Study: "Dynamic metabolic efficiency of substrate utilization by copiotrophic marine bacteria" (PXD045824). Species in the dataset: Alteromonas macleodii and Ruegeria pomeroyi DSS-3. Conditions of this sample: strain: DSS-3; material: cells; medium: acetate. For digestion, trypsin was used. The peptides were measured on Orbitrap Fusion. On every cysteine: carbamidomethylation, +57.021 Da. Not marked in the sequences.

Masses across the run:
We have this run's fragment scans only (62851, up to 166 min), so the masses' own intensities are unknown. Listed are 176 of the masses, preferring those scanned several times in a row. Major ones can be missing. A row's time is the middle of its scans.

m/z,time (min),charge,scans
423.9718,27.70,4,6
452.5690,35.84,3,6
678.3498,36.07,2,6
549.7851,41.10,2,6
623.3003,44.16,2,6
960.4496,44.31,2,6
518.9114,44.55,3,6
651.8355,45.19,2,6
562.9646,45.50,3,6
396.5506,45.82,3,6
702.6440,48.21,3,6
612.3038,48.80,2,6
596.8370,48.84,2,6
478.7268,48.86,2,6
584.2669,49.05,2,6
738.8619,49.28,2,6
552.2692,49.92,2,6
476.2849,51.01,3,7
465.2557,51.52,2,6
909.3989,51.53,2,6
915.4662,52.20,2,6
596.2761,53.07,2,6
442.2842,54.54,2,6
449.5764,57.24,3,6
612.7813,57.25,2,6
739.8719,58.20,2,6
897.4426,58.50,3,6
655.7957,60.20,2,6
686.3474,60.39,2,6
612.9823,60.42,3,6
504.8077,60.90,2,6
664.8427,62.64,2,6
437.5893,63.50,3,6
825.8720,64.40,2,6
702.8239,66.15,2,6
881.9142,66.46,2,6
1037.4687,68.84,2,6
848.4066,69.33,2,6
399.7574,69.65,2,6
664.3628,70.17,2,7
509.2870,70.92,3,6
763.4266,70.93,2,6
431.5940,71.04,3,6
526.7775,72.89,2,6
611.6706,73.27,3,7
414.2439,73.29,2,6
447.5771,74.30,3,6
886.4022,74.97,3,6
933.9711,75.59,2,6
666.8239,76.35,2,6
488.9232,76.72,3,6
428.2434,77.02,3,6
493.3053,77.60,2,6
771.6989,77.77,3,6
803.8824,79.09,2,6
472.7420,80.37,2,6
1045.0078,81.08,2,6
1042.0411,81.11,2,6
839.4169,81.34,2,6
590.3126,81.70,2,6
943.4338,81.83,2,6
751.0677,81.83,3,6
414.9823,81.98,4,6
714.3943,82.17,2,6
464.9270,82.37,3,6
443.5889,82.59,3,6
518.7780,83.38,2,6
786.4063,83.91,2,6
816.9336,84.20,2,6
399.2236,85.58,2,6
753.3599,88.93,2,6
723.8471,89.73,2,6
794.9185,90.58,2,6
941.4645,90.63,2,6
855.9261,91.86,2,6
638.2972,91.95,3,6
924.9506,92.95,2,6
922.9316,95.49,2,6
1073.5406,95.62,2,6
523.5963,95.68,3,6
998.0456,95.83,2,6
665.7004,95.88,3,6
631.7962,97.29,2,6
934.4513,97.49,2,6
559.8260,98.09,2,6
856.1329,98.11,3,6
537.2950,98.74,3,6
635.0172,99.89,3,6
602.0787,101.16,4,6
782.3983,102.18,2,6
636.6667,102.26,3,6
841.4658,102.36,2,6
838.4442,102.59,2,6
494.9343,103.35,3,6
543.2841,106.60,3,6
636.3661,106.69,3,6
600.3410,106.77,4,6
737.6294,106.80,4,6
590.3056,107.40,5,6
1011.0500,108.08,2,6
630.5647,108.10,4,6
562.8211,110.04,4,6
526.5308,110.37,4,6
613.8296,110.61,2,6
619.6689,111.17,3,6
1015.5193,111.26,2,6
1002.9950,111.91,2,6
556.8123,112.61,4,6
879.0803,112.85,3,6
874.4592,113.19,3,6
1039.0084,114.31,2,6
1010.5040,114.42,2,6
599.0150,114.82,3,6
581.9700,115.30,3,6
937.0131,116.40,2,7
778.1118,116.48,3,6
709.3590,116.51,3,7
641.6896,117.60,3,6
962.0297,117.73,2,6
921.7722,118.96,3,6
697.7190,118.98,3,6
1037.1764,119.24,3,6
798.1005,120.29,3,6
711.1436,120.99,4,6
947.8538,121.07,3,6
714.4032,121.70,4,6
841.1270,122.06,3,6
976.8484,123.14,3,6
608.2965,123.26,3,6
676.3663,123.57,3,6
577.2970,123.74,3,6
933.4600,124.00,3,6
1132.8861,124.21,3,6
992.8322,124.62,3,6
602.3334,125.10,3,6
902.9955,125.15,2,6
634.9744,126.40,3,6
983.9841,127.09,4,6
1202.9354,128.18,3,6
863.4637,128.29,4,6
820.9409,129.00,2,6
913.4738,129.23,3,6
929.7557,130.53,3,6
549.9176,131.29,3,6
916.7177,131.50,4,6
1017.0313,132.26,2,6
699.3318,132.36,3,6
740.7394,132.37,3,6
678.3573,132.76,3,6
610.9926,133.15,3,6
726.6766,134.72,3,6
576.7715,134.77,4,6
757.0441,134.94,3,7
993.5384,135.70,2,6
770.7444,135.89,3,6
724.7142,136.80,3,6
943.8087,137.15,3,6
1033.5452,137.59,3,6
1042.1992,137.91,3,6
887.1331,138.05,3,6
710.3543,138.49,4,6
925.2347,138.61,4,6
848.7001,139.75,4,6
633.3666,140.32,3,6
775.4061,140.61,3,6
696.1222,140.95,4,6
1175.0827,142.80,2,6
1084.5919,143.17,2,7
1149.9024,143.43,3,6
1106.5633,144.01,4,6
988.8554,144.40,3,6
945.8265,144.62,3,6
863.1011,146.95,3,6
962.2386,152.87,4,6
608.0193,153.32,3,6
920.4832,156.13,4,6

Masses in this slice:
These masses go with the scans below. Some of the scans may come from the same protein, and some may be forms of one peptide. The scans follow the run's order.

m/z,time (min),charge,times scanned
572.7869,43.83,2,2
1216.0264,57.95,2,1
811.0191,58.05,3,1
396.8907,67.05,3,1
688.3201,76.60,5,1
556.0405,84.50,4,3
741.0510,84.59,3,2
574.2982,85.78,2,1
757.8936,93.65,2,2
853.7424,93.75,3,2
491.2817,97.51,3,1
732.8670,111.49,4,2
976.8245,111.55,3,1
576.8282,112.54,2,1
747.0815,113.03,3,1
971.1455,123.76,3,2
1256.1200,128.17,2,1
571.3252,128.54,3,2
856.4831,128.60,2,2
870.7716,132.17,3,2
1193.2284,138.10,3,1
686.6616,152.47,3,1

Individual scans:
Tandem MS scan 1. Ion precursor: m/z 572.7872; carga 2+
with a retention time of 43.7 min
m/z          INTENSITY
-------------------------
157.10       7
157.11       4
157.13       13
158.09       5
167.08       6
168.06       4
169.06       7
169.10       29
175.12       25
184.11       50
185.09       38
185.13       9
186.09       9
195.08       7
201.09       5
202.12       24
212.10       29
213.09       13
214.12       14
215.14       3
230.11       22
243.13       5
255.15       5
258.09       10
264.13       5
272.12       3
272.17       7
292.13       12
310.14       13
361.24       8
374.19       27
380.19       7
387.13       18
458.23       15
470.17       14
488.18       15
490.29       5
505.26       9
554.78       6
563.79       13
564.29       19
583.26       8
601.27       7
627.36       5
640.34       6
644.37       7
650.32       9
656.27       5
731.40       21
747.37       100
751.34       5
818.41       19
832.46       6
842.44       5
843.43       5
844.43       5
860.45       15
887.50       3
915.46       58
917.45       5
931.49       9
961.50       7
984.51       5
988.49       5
What each peak is: 169.10 [int(PA)]; 202.12 [a2]; 212.10 [b2-H2O]; 213.09 [b2-NH3]; 215.14 [int(TI)]; 230.11 [b2]; 258.09 [int(PC)]; 310.14 [b3-NH3]; 361.24 [y3]; 374.19 [y6 2+]; 380.19 [b4-H2O]; 387.13 [int(PCE)]; 458.23 [y8 2+]; 488.18 [int(PCET)]; 490.29 [y4]; 563.79 [parent-H2O 2+]; 601.27 [int(PCETI)]; 650.32 [y5]; 656.27 [int(PAPCET)]; 747.37 [y6]; 818.41 [y7]; 915.46 [y8]
Sequences that fit:
- QTPAPCETIK 99%
Probably co-isolated: AAAAESGTTLPR/2 at m/z 572.80, with 175.12 [y1]; 214.12 [b3]; 272.17 [y2]; 644.37 [y6]; 731.40 [y7]; 860.45 [y8]; 931.49 [y9]

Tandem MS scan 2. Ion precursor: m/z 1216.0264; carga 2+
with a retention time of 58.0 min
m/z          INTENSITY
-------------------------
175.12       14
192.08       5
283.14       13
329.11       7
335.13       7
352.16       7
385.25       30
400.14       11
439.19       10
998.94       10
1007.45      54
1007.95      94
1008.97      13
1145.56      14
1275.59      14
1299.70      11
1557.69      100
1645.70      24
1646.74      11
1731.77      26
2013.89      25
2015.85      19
What each peak is: 175.12 [y1]; 283.14 [int(APGG)]; 329.11 [b4-H2O]; 385.25 [y3]; 400.14 [b5-H2O]; 998.94 [y20-NH3 2+]; 1007.45 [y20 2+]; 1007.95 [y20 2+ iso1]; 1145.56 [y10]; 1557.69 [y14]; 1731.77 [y16]; 2013.89 [y20]
Sequences that fit:
- DGSSAPGGASSPGEEGSQETEEPLR 90%

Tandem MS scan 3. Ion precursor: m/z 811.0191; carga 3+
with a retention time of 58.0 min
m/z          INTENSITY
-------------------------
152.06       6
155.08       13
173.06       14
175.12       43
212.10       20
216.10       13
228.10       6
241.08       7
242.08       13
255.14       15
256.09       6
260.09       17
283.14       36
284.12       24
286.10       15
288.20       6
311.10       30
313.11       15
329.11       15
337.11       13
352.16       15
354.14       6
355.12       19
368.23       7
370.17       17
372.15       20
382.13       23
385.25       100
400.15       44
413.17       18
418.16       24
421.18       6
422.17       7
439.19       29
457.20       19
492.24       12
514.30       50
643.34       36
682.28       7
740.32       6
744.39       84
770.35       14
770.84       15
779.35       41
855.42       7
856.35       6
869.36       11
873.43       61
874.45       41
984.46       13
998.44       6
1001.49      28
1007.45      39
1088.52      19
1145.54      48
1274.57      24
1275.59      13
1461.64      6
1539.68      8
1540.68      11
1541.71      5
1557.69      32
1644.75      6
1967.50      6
The same neutral mass as scan 2, at another charge and at about the same time. Shared peaks include scan 2's y1, y3, y10, y14 and y20 2+.
What each peak is: 155.08 [int(PG)]; 173.06 [b2]; 175.12 [y1]; 212.10 [int(PGG)]; 216.10 [int(SQ)]; 242.08 [b3-H2O]; 260.09 [b3]; 283.14 [int(APGG)]; 284.12 [int(PGE)]; 288.20 [y2]; 329.11 [b4-H2O]; 368.23 [y3-NH3]; 370.17 [int(PGGAS)]; 385.25 [y3]; 400.15 [b5-H2O]; 413.17 [int(PGEE)]; 418.16 [b5]; 457.20 [int(PGGASS)]; 492.24 [y8-H2O 2+]; 514.30 [y4]; 643.34 [y5]; 682.28 [b9-H2O]; 744.39 [y6]; 770.35 [y14-H2O 2+]; 770.84 [y14-NH3 2+]; 779.35 [y14 2+]; 855.42 [y7-H2O]; 873.43 [y7]; 984.46 [y8-NH3]; 998.44 [y20-H2O 2+]; 1001.49 [y8]; 1007.45 [y20 2+]; 1088.52 [y9]; 1145.54 [y10]; 1539.68 [y14-H2O]; 1540.68 [y14-NH3]; 1557.69 [y14]
Sequences that fit:
- DGSSAPGGASSPGEEGSQETEEPLR 99%

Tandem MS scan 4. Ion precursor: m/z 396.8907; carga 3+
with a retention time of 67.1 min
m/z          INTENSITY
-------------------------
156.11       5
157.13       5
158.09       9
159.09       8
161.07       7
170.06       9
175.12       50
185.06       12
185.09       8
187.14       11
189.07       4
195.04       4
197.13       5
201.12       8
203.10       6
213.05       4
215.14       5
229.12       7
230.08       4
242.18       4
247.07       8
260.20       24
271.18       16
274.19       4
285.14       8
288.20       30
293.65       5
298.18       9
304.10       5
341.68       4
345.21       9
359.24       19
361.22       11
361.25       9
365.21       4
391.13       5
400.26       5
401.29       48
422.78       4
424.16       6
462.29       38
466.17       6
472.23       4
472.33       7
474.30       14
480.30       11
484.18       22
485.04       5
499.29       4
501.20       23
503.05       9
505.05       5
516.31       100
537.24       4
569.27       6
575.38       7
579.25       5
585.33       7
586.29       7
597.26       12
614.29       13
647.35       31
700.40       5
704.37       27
What each peak is: 213.05 [b2-NH3]; 230.08 [b2]; 242.18 [y2-H2O]; 260.20 [y2]; 361.25 [y3]; 422.78 [y7 2+]; 462.29 [y4]; 480.30 [y8 2+]; 484.18 [b4-NH3]; 501.20 [b4]; 575.38 [y5]; 597.26 [b5-NH3]; 614.29 [b5]
Sequences that fit:
- DNDRLLTTLK 99%

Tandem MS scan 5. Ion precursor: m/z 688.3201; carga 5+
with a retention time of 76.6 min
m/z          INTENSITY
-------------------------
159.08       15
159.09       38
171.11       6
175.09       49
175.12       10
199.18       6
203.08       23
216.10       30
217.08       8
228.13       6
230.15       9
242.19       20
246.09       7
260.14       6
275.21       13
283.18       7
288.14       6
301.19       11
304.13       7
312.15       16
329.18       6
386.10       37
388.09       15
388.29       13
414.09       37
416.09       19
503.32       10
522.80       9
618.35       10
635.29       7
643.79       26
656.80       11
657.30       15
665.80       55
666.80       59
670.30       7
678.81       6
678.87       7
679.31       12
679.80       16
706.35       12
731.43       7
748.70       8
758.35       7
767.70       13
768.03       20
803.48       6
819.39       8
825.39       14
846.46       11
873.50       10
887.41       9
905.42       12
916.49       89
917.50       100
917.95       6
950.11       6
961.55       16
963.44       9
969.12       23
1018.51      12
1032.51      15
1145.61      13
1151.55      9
What each peak is: none made
Sequences that fit: none found

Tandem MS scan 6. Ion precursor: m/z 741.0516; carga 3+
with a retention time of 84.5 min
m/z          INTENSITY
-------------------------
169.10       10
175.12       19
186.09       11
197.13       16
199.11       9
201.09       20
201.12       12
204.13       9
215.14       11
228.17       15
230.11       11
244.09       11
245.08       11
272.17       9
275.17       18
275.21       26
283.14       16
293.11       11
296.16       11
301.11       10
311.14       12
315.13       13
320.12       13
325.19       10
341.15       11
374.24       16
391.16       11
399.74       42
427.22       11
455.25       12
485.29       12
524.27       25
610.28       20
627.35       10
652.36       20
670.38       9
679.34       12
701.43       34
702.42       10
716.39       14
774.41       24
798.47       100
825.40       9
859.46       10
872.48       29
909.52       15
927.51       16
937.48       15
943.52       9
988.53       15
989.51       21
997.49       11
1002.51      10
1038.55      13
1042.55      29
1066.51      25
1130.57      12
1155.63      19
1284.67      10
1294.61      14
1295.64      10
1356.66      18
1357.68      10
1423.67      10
What each peak is: 228.17 [b2]; 275.21 [y2]; 296.16 [int(PPT)]; 301.11 [int(DGQ)]; 399.74 [y7 2+]; 427.22 [int(PTLD)]; 455.25 [y8-H2O 2+]; 524.27 [int(PPTLD)]; 627.35 [b6]; 652.36 [int(PPTLDK)]; 774.41 [b7]; 798.47 [y7]; 927.51 [y8]; 937.48 [b8]; 997.49 [y17 2+]; 1042.55 [y9]; 1066.51 [b9]; 1155.63 [y10]; 1284.67 [y11]; 1423.67 [b12]
Sequences that fit:
- VKVDGQFYELDEPPTLDKK 99%

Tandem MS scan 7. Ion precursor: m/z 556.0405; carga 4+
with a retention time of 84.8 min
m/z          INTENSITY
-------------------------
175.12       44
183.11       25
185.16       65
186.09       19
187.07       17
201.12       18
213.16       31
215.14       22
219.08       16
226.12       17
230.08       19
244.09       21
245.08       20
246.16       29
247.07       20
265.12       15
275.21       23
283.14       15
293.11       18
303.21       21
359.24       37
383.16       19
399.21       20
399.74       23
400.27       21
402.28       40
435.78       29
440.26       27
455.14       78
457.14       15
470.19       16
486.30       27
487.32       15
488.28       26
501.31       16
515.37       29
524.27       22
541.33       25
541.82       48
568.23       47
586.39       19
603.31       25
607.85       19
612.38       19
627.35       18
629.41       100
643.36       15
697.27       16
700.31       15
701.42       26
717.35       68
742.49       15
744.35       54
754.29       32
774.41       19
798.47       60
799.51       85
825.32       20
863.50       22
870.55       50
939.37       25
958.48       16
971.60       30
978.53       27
The same neutral mass as scan 6, at another charge and at about the same time. The peaks in common include that scan's b6, b7, y2, y7 and y7 2+.
What each peak is: 275.21 [y2]; 399.74 [y7 2+]; 627.35 [b6]; 701.42 [y6]; 774.41 [b7]; 798.47 [y7]
Sequences that fit:
- VKVDGQFYELDEPPTLDKK 90%

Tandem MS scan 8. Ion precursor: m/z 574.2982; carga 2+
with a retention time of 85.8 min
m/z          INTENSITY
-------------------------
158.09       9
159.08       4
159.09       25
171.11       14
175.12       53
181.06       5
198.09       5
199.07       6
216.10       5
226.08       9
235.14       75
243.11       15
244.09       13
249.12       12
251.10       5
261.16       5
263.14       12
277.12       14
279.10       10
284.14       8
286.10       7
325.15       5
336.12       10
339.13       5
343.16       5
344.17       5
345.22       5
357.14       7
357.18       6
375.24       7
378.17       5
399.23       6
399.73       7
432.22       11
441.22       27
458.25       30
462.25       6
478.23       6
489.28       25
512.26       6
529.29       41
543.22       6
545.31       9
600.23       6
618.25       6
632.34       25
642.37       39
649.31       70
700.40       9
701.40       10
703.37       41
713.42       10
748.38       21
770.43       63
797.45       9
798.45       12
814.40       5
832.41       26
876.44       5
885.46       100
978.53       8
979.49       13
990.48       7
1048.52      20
What each peak is: 158.09 [y1-NH3]; 159.09 [immonium W]; 175.12 [y1]; 235.14 [a2]; 251.10 [int(YD-CO)]; 263.14 [b2]; 279.10 [int(YD)]; 284.14 [int(PW)]; 336.12 [int(YDG)]; 344.17 [y2-NH3]; 378.17 [b3]; 441.22 [y3-NH3]; 458.25 [y3]; 512.26 [y4-NH3]; 529.29 [y4]; 642.37 [y5]; 770.43 [y7]; 885.46 [y8]; 1048.52 [y9]
Sequences that fit:
- VYDGALAPWR 99%
Probably co-isolated: ESSAWGINQVCGSGLR/3 at m/z 574.27, with 345.22 [y3]; 489.28 [y5]; 618.25 [b6]; 649.31 [y6]; 748.38 [y7]; 876.44 [y8]; 990.48 [y9]

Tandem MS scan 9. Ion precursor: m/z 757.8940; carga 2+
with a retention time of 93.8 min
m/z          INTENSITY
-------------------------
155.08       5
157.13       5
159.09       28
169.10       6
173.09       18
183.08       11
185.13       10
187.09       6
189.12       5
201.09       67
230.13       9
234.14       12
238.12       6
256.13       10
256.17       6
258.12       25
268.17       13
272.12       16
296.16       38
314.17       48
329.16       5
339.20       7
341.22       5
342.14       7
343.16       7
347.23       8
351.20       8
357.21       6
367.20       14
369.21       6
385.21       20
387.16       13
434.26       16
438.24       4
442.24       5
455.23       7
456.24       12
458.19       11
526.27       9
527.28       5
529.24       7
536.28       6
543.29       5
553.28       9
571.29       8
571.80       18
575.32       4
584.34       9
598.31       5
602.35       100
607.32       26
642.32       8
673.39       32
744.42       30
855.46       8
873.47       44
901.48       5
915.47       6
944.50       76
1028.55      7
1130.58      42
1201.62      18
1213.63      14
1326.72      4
What each peak is: 157.13 [int(AL-CO)]; 159.09 [immonium W]; 169.10 [int(AP)]; 173.09 [a2]; 183.08 [b2-H2O]; 185.13 [int(AL)]; 201.09 [b2]; 230.13 [int(AW-CO)]; 234.14 [y2]; 238.12 [int(PAS-H2O)]; 256.13 [int(PAS)]; 258.12 [int(AW)]; 272.12 [int(AEA)]; 296.16 [b3-H2O]; 314.17 [b3]; 329.16 [int(AWA)]; 343.16 [int(AEAA)]; 347.23 [y3]; 357.21 [a4]; 367.20 [b4-H2O]; 369.21 [int(PASL)]; 385.21 [b4]; 387.16 [int(WAE)]; 434.26 [y4]; 442.24 [int(ALAW)]; 456.24 [int(PASLS)]; 543.29 [a5]; 553.28 [b5-H2O]; 571.29 [b5]; 584.34 [y6-H2O]; 602.35 [y6]; 642.32 [b6]; 673.39 [y7]; 744.42 [y8]; 855.46 [y9-H2O]; 873.47 [y9]; 944.50 [y10]; 1130.58 [y11]; 1201.62 [y12]
Sequences that fit:
- EALAWAEAAPASLSK 99%
Probably co-isolated: AAIM(ox)RPSATLNAIIG/2 at m/z 757.92, with 189.12 [y2]; 256.17 [b3]; 915.47 [b9]; 1028.55 [b10]; 1213.63 [b12]; 1326.72 [b13]

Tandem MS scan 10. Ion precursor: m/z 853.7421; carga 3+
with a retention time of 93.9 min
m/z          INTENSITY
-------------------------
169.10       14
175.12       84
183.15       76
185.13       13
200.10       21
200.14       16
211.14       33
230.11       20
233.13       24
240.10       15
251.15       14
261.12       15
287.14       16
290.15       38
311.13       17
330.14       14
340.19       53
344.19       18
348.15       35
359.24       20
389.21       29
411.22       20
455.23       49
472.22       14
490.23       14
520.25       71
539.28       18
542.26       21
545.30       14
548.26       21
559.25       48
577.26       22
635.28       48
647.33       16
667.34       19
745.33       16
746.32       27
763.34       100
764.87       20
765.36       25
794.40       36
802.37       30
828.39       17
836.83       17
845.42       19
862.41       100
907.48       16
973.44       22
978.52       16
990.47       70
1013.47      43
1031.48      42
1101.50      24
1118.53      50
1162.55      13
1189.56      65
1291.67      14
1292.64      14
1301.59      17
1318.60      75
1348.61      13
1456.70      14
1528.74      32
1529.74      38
What each peak is: 169.10 [int(PA)]; 175.12 [y1]; 183.15 [int(PI-CO)]; 200.10 [int(AQ)]; 211.14 [int(PI)]; 230.11 [b3]; 233.13 [int(PY-CO)]; 261.12 [int(PY)]; 287.14 [int(TGQ)]; 290.15 [y2]; 330.14 [int(PYS-H2O)]; 340.19 [int(PIE)]; 348.15 [int(PYS)]; 389.21 [y3]; 411.22 [int(PIEA)]; 455.23 [int(PATGQ)]; 472.22 [b5-H2O]; 490.23 [b5]; 520.25 [y4]; 539.28 [int(PIEAQ)]; 559.25 [b6-H2O]; 577.26 [b6]; 635.28 [y5]; 667.34 [int(PIEAQQ)]; 745.33 [y6-H2O]; 746.32 [y6-NH3]; 763.34 [y6]; 764.87 [y13 2+]; 828.39 [b9-H2O]; 862.41 [y7]; 973.44 [y8-NH3]; 990.47 [y8]; 1013.47 [b11-H2O]; 1031.48 [b11]; 1101.50 [y9-NH3]; 1118.53 [y9]; 1189.56 [y10]; 1301.59 [y11-NH3]; 1318.60 [y11]; 1528.74 [y13]; 1529.74 [y13 iso1]
Sequences that fit:
- AGTPYSPATGQPIEAQQVQDMVDR 99%

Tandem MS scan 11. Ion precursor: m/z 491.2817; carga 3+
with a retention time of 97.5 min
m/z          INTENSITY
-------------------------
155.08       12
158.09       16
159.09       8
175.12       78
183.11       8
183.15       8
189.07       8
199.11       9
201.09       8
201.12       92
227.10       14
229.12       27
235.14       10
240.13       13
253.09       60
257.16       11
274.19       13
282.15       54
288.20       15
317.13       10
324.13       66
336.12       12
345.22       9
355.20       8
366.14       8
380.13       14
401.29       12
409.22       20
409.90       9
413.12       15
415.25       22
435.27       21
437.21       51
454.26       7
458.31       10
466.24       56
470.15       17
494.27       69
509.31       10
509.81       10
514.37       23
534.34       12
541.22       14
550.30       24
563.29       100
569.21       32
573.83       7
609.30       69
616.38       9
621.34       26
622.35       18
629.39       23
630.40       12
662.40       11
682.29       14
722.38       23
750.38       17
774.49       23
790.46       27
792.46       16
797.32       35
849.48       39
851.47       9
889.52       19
What each peak is: 158.09 [y1-NH3]; 175.12 [y1]; 201.12 [a2]; 229.12 [b2]; 288.20 [y2]; 355.20 [int(PEK)]; 415.25 [y10 3+]; 435.27 [y3]; 454.26 [int(PEKV)]; 509.31 [y8 2+]; 509.81 [y8 2+ iso1]; 534.34 [y4]; 573.83 [y9 2+]; 662.40 [y5]; 790.46 [y6]; 889.52 [y7]
Sequences that fit:
- DLPEKVQQVFLR 99%
Probably co-isolated: DHAIIAEIDGYVR/3 at m/z 491.25, with 253.09 [b2]; 274.19 [y2]; 324.13 [b3]; 437.21 [b4]; 494.27 [y4]; 550.30 [b5]; 609.30 [y5]; 621.34 [b6]; 722.38 [y6]; 750.38 [b7]

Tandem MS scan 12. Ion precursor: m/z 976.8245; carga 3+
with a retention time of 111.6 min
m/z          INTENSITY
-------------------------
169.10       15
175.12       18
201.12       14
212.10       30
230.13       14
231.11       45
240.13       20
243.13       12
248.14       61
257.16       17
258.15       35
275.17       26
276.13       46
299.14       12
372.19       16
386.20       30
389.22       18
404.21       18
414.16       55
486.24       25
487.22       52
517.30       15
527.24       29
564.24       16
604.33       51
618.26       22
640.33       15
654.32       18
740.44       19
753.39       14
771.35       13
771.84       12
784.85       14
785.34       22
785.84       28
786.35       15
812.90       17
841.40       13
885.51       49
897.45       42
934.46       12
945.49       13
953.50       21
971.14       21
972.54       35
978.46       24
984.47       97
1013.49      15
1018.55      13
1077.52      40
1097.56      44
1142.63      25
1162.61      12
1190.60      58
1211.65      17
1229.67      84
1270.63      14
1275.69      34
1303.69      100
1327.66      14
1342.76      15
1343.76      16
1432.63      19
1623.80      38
What each peak is: 169.10 [int(PA)]; 201.12 [int(IS)]; 243.13 [int(IE)]; 248.14 [a2]; 257.16 [y2-H2O]; 258.15 [y2-NH3]; 275.17 [y2]; 276.13 [b2]; 372.19 [b3-NH3]; 386.20 [y3-H2O]; 389.22 [b3]; 404.21 [y3]; 486.24 [b4-H2O]; 487.22 [b4-NH3]; 517.30 [y4]; 564.24 [int(PDVDH)]; 604.33 [y5]; 784.85 [b13-H2O 2+]; 785.34 [b13-NH3 2+]; 785.84 [b13-NH3 2+ iso1]; 841.40 [b14-H2O 2+]; 885.51 [y8]; 953.50 [y18 2+]; 971.14 [parent-NH3 3+]; 972.54 [y9]; 1142.63 [y11]; 1211.65 [y12-H2O]; 1229.67 [y12]; 1270.63 [y23 2+]; 1327.66 [b24 2+]; 1342.76 [y13]; 1343.76 [y13 iso1]; 1432.63 [b12-NH3]
Sequences that fit:
- QFLDMMEKPDVDHISGLSPAISIEQK 99%

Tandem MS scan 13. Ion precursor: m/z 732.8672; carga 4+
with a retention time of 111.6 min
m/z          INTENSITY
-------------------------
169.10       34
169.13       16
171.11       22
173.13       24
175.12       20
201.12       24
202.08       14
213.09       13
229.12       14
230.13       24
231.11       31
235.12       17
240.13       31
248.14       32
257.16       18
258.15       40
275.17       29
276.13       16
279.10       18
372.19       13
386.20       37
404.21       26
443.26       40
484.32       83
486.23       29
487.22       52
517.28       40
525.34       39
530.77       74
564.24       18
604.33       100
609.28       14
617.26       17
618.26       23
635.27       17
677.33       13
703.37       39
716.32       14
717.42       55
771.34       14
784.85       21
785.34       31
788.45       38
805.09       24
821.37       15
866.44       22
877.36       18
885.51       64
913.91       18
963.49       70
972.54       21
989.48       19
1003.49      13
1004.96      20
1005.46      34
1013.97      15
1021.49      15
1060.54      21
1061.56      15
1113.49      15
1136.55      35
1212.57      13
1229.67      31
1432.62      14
The same neutral mass as scan 12, at another charge and at about the same time. Recurring here: that scan's b2, y2, y3, y5, y8, y9 and y12.
What each peak is: 169.10 [int(PA)]; 171.11 [int(GL)]; 173.13 [int(IS-CO)]; 201.12 [int(IS)]; 213.09 [int(PD)]; 229.12 [int(LD)]; 248.14 [a2]; 257.16 [y2-H2O]; 258.15 [y2-NH3]; 275.17 [y2]; 276.13 [b2]; 372.19 [b3-NH3]; 386.20 [y3-H2O]; 404.21 [y3]; 443.26 [y8 2+]; 486.23 [b4-H2O]; 487.22 [b4-NH3]; 564.24 [int(PDVDH)]; 604.33 [y5]; 609.28 [b10-H2O 2+]; 618.26 [b5-NH3]; 677.33 [int(PDVDHI)]; 716.32 [b12-H2O 2+]; 717.42 [y6]; 784.85 [b13-H2O 2+]; 785.34 [b13-NH3 2+]; 788.45 [y7]; 877.36 [b7-H2O]; 885.51 [y8]; 913.91 [b16-NH3 2+]; 972.54 [y9]; 1005.46 [b8-H2O]; 1013.97 [b18-NH3 2+]; 1229.67 [y12]; 1432.62 [b12-NH3]
Sequences that fit:
- QFLDMMEKPDVDHISGLSPAISIEQK 90%

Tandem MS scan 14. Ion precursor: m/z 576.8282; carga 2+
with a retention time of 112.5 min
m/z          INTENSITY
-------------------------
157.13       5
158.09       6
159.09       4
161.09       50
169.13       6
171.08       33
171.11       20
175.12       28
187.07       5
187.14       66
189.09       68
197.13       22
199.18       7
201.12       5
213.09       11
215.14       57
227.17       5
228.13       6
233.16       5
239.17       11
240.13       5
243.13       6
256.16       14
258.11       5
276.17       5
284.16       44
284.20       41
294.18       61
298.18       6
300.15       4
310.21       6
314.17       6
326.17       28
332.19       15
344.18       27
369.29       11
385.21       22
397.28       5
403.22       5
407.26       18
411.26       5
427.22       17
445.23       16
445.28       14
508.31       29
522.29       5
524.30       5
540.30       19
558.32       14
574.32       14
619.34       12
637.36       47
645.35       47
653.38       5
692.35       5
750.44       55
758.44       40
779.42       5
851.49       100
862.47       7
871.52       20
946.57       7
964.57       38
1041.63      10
What each peak is: 161.09 [a2]; 171.08 [b2-H2O]; 187.14 [int(TL-CO)]; 189.09 [b2]; 197.13 [int(TL-H2O)]; 215.14 [int(TL)]; 243.13 [int(IE)]; 276.17 [y2-H2O]; 284.16 [b3-H2O]; 294.18 [y2]; 326.17 [int(TIE-H2O)]; 344.18 [int(TIE)]; 385.21 [b4-H2O]; 403.22 [b4]; 407.26 [y3]; 445.23 [int(TIET)]; 508.31 [y4]; 524.30 [y9-H2O 2+]; 619.34 [y5-H2O]; 637.36 [y5]; 750.44 [y6]; 851.49 [y7]; 946.57 [y8-H2O]; 964.57 [y8]
Sequences that fit:
- STLTIETLFK 99%

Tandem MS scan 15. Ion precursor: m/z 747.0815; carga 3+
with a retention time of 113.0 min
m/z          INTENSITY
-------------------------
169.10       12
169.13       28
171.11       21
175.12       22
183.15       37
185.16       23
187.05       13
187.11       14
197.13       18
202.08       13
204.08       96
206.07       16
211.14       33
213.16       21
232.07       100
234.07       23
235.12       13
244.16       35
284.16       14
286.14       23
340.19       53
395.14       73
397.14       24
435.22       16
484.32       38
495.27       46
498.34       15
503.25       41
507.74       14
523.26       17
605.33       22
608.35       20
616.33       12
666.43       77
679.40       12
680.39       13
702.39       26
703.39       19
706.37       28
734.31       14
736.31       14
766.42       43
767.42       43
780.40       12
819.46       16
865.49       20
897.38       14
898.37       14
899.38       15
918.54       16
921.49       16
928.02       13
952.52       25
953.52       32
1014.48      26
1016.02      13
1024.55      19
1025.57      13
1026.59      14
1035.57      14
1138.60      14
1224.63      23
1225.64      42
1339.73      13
What each peak is: 171.11 [b2]; 187.11 [y2-NH3]; 286.14 [b3]; 435.22 [y5]; 605.33 [y7]; 706.37 [y8]; 819.46 [y9]; 918.54 [y10]; 928.02 [y18 2+]
Sequences that fit:
- GIDVDIPRDQLVVITGLSGSGK 90%

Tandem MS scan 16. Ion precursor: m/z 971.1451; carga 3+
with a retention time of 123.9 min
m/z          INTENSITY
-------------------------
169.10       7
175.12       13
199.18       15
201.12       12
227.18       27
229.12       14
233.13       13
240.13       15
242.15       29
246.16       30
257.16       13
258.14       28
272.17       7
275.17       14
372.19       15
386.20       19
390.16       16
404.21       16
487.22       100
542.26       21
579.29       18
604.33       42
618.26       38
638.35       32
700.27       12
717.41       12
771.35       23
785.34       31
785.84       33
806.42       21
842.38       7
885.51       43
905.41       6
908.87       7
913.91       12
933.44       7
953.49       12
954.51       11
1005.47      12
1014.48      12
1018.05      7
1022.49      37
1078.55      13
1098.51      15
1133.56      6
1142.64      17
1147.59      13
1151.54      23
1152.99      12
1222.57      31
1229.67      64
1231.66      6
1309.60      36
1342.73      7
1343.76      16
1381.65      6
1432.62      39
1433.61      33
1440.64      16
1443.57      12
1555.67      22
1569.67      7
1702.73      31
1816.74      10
Against scan 13, this peptide measures about 17.03 Da lighter. Shared peaks include scan 13's y2, y3, y5, y6, y8 and y12.
What each peak is: 169.10 [int(PA)]; 201.12 [int(IS)]; 229.12 [int(LD)]; 257.16 [y2-H2O]; 258.14 [y2-NH3]; 275.17 [y2]; 372.19 [b3]; 386.20 [y3-H2O]; 404.21 [y3]; 487.22 [b4]; 604.33 [y5]; 618.26 [b5]; 717.41 [y6]; 785.34 [b13 2+]; 785.84 [b13 2+ iso1]; 885.51 [y8]; 913.91 [b16 2+]; 1142.64 [y11]; 1147.59 [y21 2+]; 1229.67 [y12]; 1432.62 [b12]; 1569.67 [b13]
Sequences that fit:
- (pyro)-QFLDMMEKPDVDHISGLSPAISIEQK 99%

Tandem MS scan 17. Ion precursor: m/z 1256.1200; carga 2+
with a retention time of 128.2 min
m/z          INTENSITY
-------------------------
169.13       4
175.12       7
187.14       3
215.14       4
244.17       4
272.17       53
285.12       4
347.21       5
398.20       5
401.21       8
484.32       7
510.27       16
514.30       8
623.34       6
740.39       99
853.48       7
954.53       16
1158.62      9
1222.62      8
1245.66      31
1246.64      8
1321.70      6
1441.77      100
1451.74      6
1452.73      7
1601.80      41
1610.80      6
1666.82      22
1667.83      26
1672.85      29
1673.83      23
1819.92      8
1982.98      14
What each peak is: 175.12 [y1]; 187.14 [a2]; 215.14 [b2]; 272.17 [y2]; 401.21 [y3]; 514.30 [y4]; 623.34 [y11 2+]; 740.39 [y6]; 853.48 [y7]; 954.53 [y8]; 1158.62 [y10]; 1245.66 [y11]; 1441.77 [y13]; 1601.80 [y14]; 1672.85 [y15]; 1819.92 [y16]
Sequences that fit:
- ITFSENFACPVSGFTIPEIEPR 99%

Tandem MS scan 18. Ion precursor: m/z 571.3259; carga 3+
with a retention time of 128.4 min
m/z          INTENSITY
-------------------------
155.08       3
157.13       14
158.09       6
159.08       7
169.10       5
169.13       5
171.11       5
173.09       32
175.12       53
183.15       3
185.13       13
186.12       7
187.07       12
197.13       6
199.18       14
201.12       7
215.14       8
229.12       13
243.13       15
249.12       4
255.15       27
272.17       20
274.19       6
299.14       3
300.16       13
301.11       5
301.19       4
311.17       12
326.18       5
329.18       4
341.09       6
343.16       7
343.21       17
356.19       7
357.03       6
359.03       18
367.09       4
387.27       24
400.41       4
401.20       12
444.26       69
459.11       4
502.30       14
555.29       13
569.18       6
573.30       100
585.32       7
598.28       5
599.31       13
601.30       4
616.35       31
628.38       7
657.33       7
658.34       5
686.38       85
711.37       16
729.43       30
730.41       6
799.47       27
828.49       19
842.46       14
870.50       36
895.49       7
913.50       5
What each peak is: 155.08 [b2-H2O]; 157.13 [int(AL-CO)]; 158.09 [y1-NH3]; 159.08 [int(AS)]; 169.10 [int(AP)]; 171.11 [int(GI)]; 173.09 [b2]; 175.12 [y1]; 185.13 [int(AL)]; 201.12 [int(LD-CO)]; 215.14 [int(LE-CO)]; 229.12 [int(LD)]; 243.13 [int(LE)]; 255.15 [y2-NH3]; 272.17 [y2]; 300.16 [int(ALD)]; 326.18 [y3-NH3]; 329.18 [int(LASG)]; 343.21 [y3]; 401.20 [b4]; 444.26 [y4]; 555.29 [y5-H2O]; 573.30 [y5]; 585.32 [b6]; 686.38 [y6]; 711.37 [b8-H2O]; 799.47 [y7]; 842.46 [b9]; 870.50 [y8]; 895.49 [b10-H2O]; 913.50 [b10]
Sequences that fit:
- TALDLASGIAILETAPR 99%

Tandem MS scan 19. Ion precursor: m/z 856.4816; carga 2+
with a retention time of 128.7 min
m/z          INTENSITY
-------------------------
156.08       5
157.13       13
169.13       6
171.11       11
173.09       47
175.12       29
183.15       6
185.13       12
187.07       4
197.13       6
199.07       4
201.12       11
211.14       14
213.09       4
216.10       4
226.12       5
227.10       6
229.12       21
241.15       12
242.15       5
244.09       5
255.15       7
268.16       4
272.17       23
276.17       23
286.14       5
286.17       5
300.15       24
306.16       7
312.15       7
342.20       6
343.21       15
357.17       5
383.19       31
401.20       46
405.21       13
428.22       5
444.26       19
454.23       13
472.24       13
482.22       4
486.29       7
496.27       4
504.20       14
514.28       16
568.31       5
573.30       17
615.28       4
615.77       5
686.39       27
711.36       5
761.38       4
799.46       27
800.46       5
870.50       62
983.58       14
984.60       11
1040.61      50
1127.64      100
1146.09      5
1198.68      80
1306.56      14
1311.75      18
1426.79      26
Same neutral mass as scan 18, at another charge and at about the same time. The peaks in common include scan 18's y1, y2, y3, y4, y5, y6, y7 and y8.
What each peak is: 157.13 [int(AL-CO)]; 171.11 [int(GI)]; 173.09 [b2]; 175.12 [y1]; 185.13 [int(AL)]; 201.12 [int(LD-CO)]; 216.10 [int(ASG)]; 229.12 [int(LD)]; 242.15 [int(GIA)]; 255.15 [y2-NH3]; 268.16 [b3-H2O]; 272.17 [y2]; 286.17 [b3]; 300.15 [int(ALD)]; 342.20 [int(LDL)]; 343.21 [y3]; 383.19 [b4-H2O]; 401.20 [b4]; 444.26 [y4]; 486.29 [a5]; 496.27 [b5-H2O]; 514.28 [b5]; 573.30 [y5]; 686.39 [y6]; 711.36 [b8-H2O]; 799.46 [y7]; 870.50 [y8]; 983.58 [y9]; 1040.61 [y10]; 1127.64 [y11]; 1198.68 [y12]; 1311.75 [y13]; 1426.79 [y14]
Sequences that fit:
- TALDLASGIAILETAPR 99%

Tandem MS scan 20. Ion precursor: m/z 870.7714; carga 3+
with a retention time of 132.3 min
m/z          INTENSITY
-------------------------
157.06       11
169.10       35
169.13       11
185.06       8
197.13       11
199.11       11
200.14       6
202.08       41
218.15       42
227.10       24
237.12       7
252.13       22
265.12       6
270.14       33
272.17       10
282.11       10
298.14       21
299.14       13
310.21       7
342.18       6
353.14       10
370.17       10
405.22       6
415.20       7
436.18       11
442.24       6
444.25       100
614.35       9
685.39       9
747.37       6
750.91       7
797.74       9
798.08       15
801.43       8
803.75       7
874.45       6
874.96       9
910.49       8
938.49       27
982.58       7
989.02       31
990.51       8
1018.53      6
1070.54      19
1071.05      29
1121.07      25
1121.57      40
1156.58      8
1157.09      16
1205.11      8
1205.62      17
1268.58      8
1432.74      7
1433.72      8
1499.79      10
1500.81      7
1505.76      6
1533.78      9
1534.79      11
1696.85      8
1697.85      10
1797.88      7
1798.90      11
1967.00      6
What each peak is: 169.10 [int(PA)]; 185.06 [b2-NH3]; 199.11 [int(TP)]; 200.14 [y2-H2O]; 202.08 [b2]; 218.15 [y2]; 227.10 [int(PE)]; 237.12 [int(TY-CO)]; 252.13 [int(PAT-H2O)]; 265.12 [int(TY)]; 270.14 [int(PAT)]; 282.11 [b3-NH3]; 298.14 [int(PEA)]; 299.14 [b3]; 342.18 [a4]; 353.14 [b4-NH3]; 370.17 [b4]; 444.25 [y4]; 614.35 [y6]; 685.39 [y7]; 803.75 [y22 3+]; 874.45 [y15 2+]; 874.96 [y15 2+ iso1]; 938.49 [y17 2+]; 989.02 [y18 2+]; 1018.53 [y9]; 1070.54 [y19 2+]; 1071.05 [y19 2+ iso1]; 1121.07 [y20 2+]; 1121.57 [y20 2+ iso1]; 1156.58 [y21 2+]; 1205.11 [y22 2+]; 1205.62 [y22 2+ iso1]; 1499.79 [y13]
Sequences that fit:
- SNPATYTGAFTPIRDWFAGLPEAK 99%

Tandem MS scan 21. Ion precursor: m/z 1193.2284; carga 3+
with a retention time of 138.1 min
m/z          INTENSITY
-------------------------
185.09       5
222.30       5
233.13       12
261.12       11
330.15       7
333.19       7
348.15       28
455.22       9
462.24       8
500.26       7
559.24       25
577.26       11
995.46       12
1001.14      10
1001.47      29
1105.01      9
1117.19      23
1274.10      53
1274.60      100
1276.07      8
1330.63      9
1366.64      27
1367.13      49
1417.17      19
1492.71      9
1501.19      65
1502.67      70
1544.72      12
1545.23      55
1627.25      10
What each peak is: 333.19 [y3]; 348.15 [int(PYS)]; 455.22 [int(PATGQ)]; 462.24 [y4]; 559.24 [b6-H2O]; 577.26 [b6]; 1274.10 [y22 2+]; 1274.60 [y22 2+ iso1]; 1366.64 [y24 2+]; 1367.13 [y24 2+ iso1]; 1417.17 [y25 2+]; 1492.71 [y27-NH3 2+]; 1501.19 [y27 2+]; 1544.72 [y28 2+]
Sequences that fit:
- AGTPYSPATGQPIEAQQVQDMVDRIMAMEEGTR 60%
- anything else 40%

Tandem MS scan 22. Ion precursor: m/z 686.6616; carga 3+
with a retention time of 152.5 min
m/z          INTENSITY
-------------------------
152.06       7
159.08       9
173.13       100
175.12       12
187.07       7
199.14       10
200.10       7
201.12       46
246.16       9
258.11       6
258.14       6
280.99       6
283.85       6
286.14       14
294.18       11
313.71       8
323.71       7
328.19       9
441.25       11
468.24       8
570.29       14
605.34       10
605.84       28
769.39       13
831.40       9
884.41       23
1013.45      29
What each peak is: 159.08 [int(AD-CO)]; 173.13 [a2]; 187.07 [int(AD)]; 200.10 [int(AQ)]; 201.12 [b2]; 258.11 [int(QE)]; 286.14 [int(ADV)]; 294.18 [y2]; 328.19 [int(DVL)]; 441.25 [y3]; 468.24 [b5-H2O]; 570.29 [y4]; 769.39 [y6]; 884.41 [y7]; 1013.45 [y8]
Sequences that fit:
- SIADVLDMTVEDAQEFFK 90%

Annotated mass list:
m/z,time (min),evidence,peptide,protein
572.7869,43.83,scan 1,QTPAPCETIK,uvrA
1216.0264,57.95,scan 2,DGSSAPGGASSPGEEGSQETEEPLR,uvrA
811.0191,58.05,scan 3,DGSSAPGGASSPGEEGSQETEEPLR,uvrA
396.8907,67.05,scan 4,DNDRLLTTLK,uvrA
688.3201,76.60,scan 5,unknown,-
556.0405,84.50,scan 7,VKVDGQFYELDEPPTLDKK,uvrA
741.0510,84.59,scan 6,VKVDGQFYELDEPPTLDKK,uvrA
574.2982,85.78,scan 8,VYDGALAPWR,uvrA
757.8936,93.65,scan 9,EALAWAEAAPASLSK,uvrA
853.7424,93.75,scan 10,AGTPYSPATGQPIEAQQVQDMVDR,uvrA
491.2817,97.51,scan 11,DLPEKVQQVFLR,uvrA
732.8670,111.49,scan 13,QFLDMMEKPDVDHISGLSPAISIEQK,uvrA
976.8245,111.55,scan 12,QFLDMMEKPDVDHISGLSPAISIEQK,uvrA
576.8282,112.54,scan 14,STLTIETLFK,uvrA
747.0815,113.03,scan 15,GIDVDIPRDQLVVITGLSGSGK,uvrA
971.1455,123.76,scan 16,(pyro)-QFLDMMEKPDVDHISGLSPAISIEQK,uvrA
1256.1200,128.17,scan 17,ITFSENFACPVSGFTIPEIEPR,uvrA
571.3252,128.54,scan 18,TALDLASGIAILETAPR,uvrA
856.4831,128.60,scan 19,TALDLASGIAILETAPR,uvrA
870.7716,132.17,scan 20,SNPATYTGAFTPIRDWFAGLPEAK,uvrA
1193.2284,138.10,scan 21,AGTPYSPATGQPIEAQQVQDMVDRIMAMEEGTR (uncertain),"uvrA, if the peptide is right"
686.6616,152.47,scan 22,SIADVLDMTVEDAQEFFK,uvrA

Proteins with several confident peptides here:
- Scans 1, 2, 3, 4, 6, 7, 8, 9, 10, 11, 12, 13, 14, 15, 16, 17, 18, 19, 20 and 22: 15 peptides of UvrABC system protein A (uvrA, Q5LRB1). These scans cover residues 19-40, 66-91, 118-141, 180-198, 226-289, 325-334, 362-373, 461-475, 548-557, 671-680, 691-700, 722-745 and 807-824 of its 971 residues. Scan 21 may belong here too.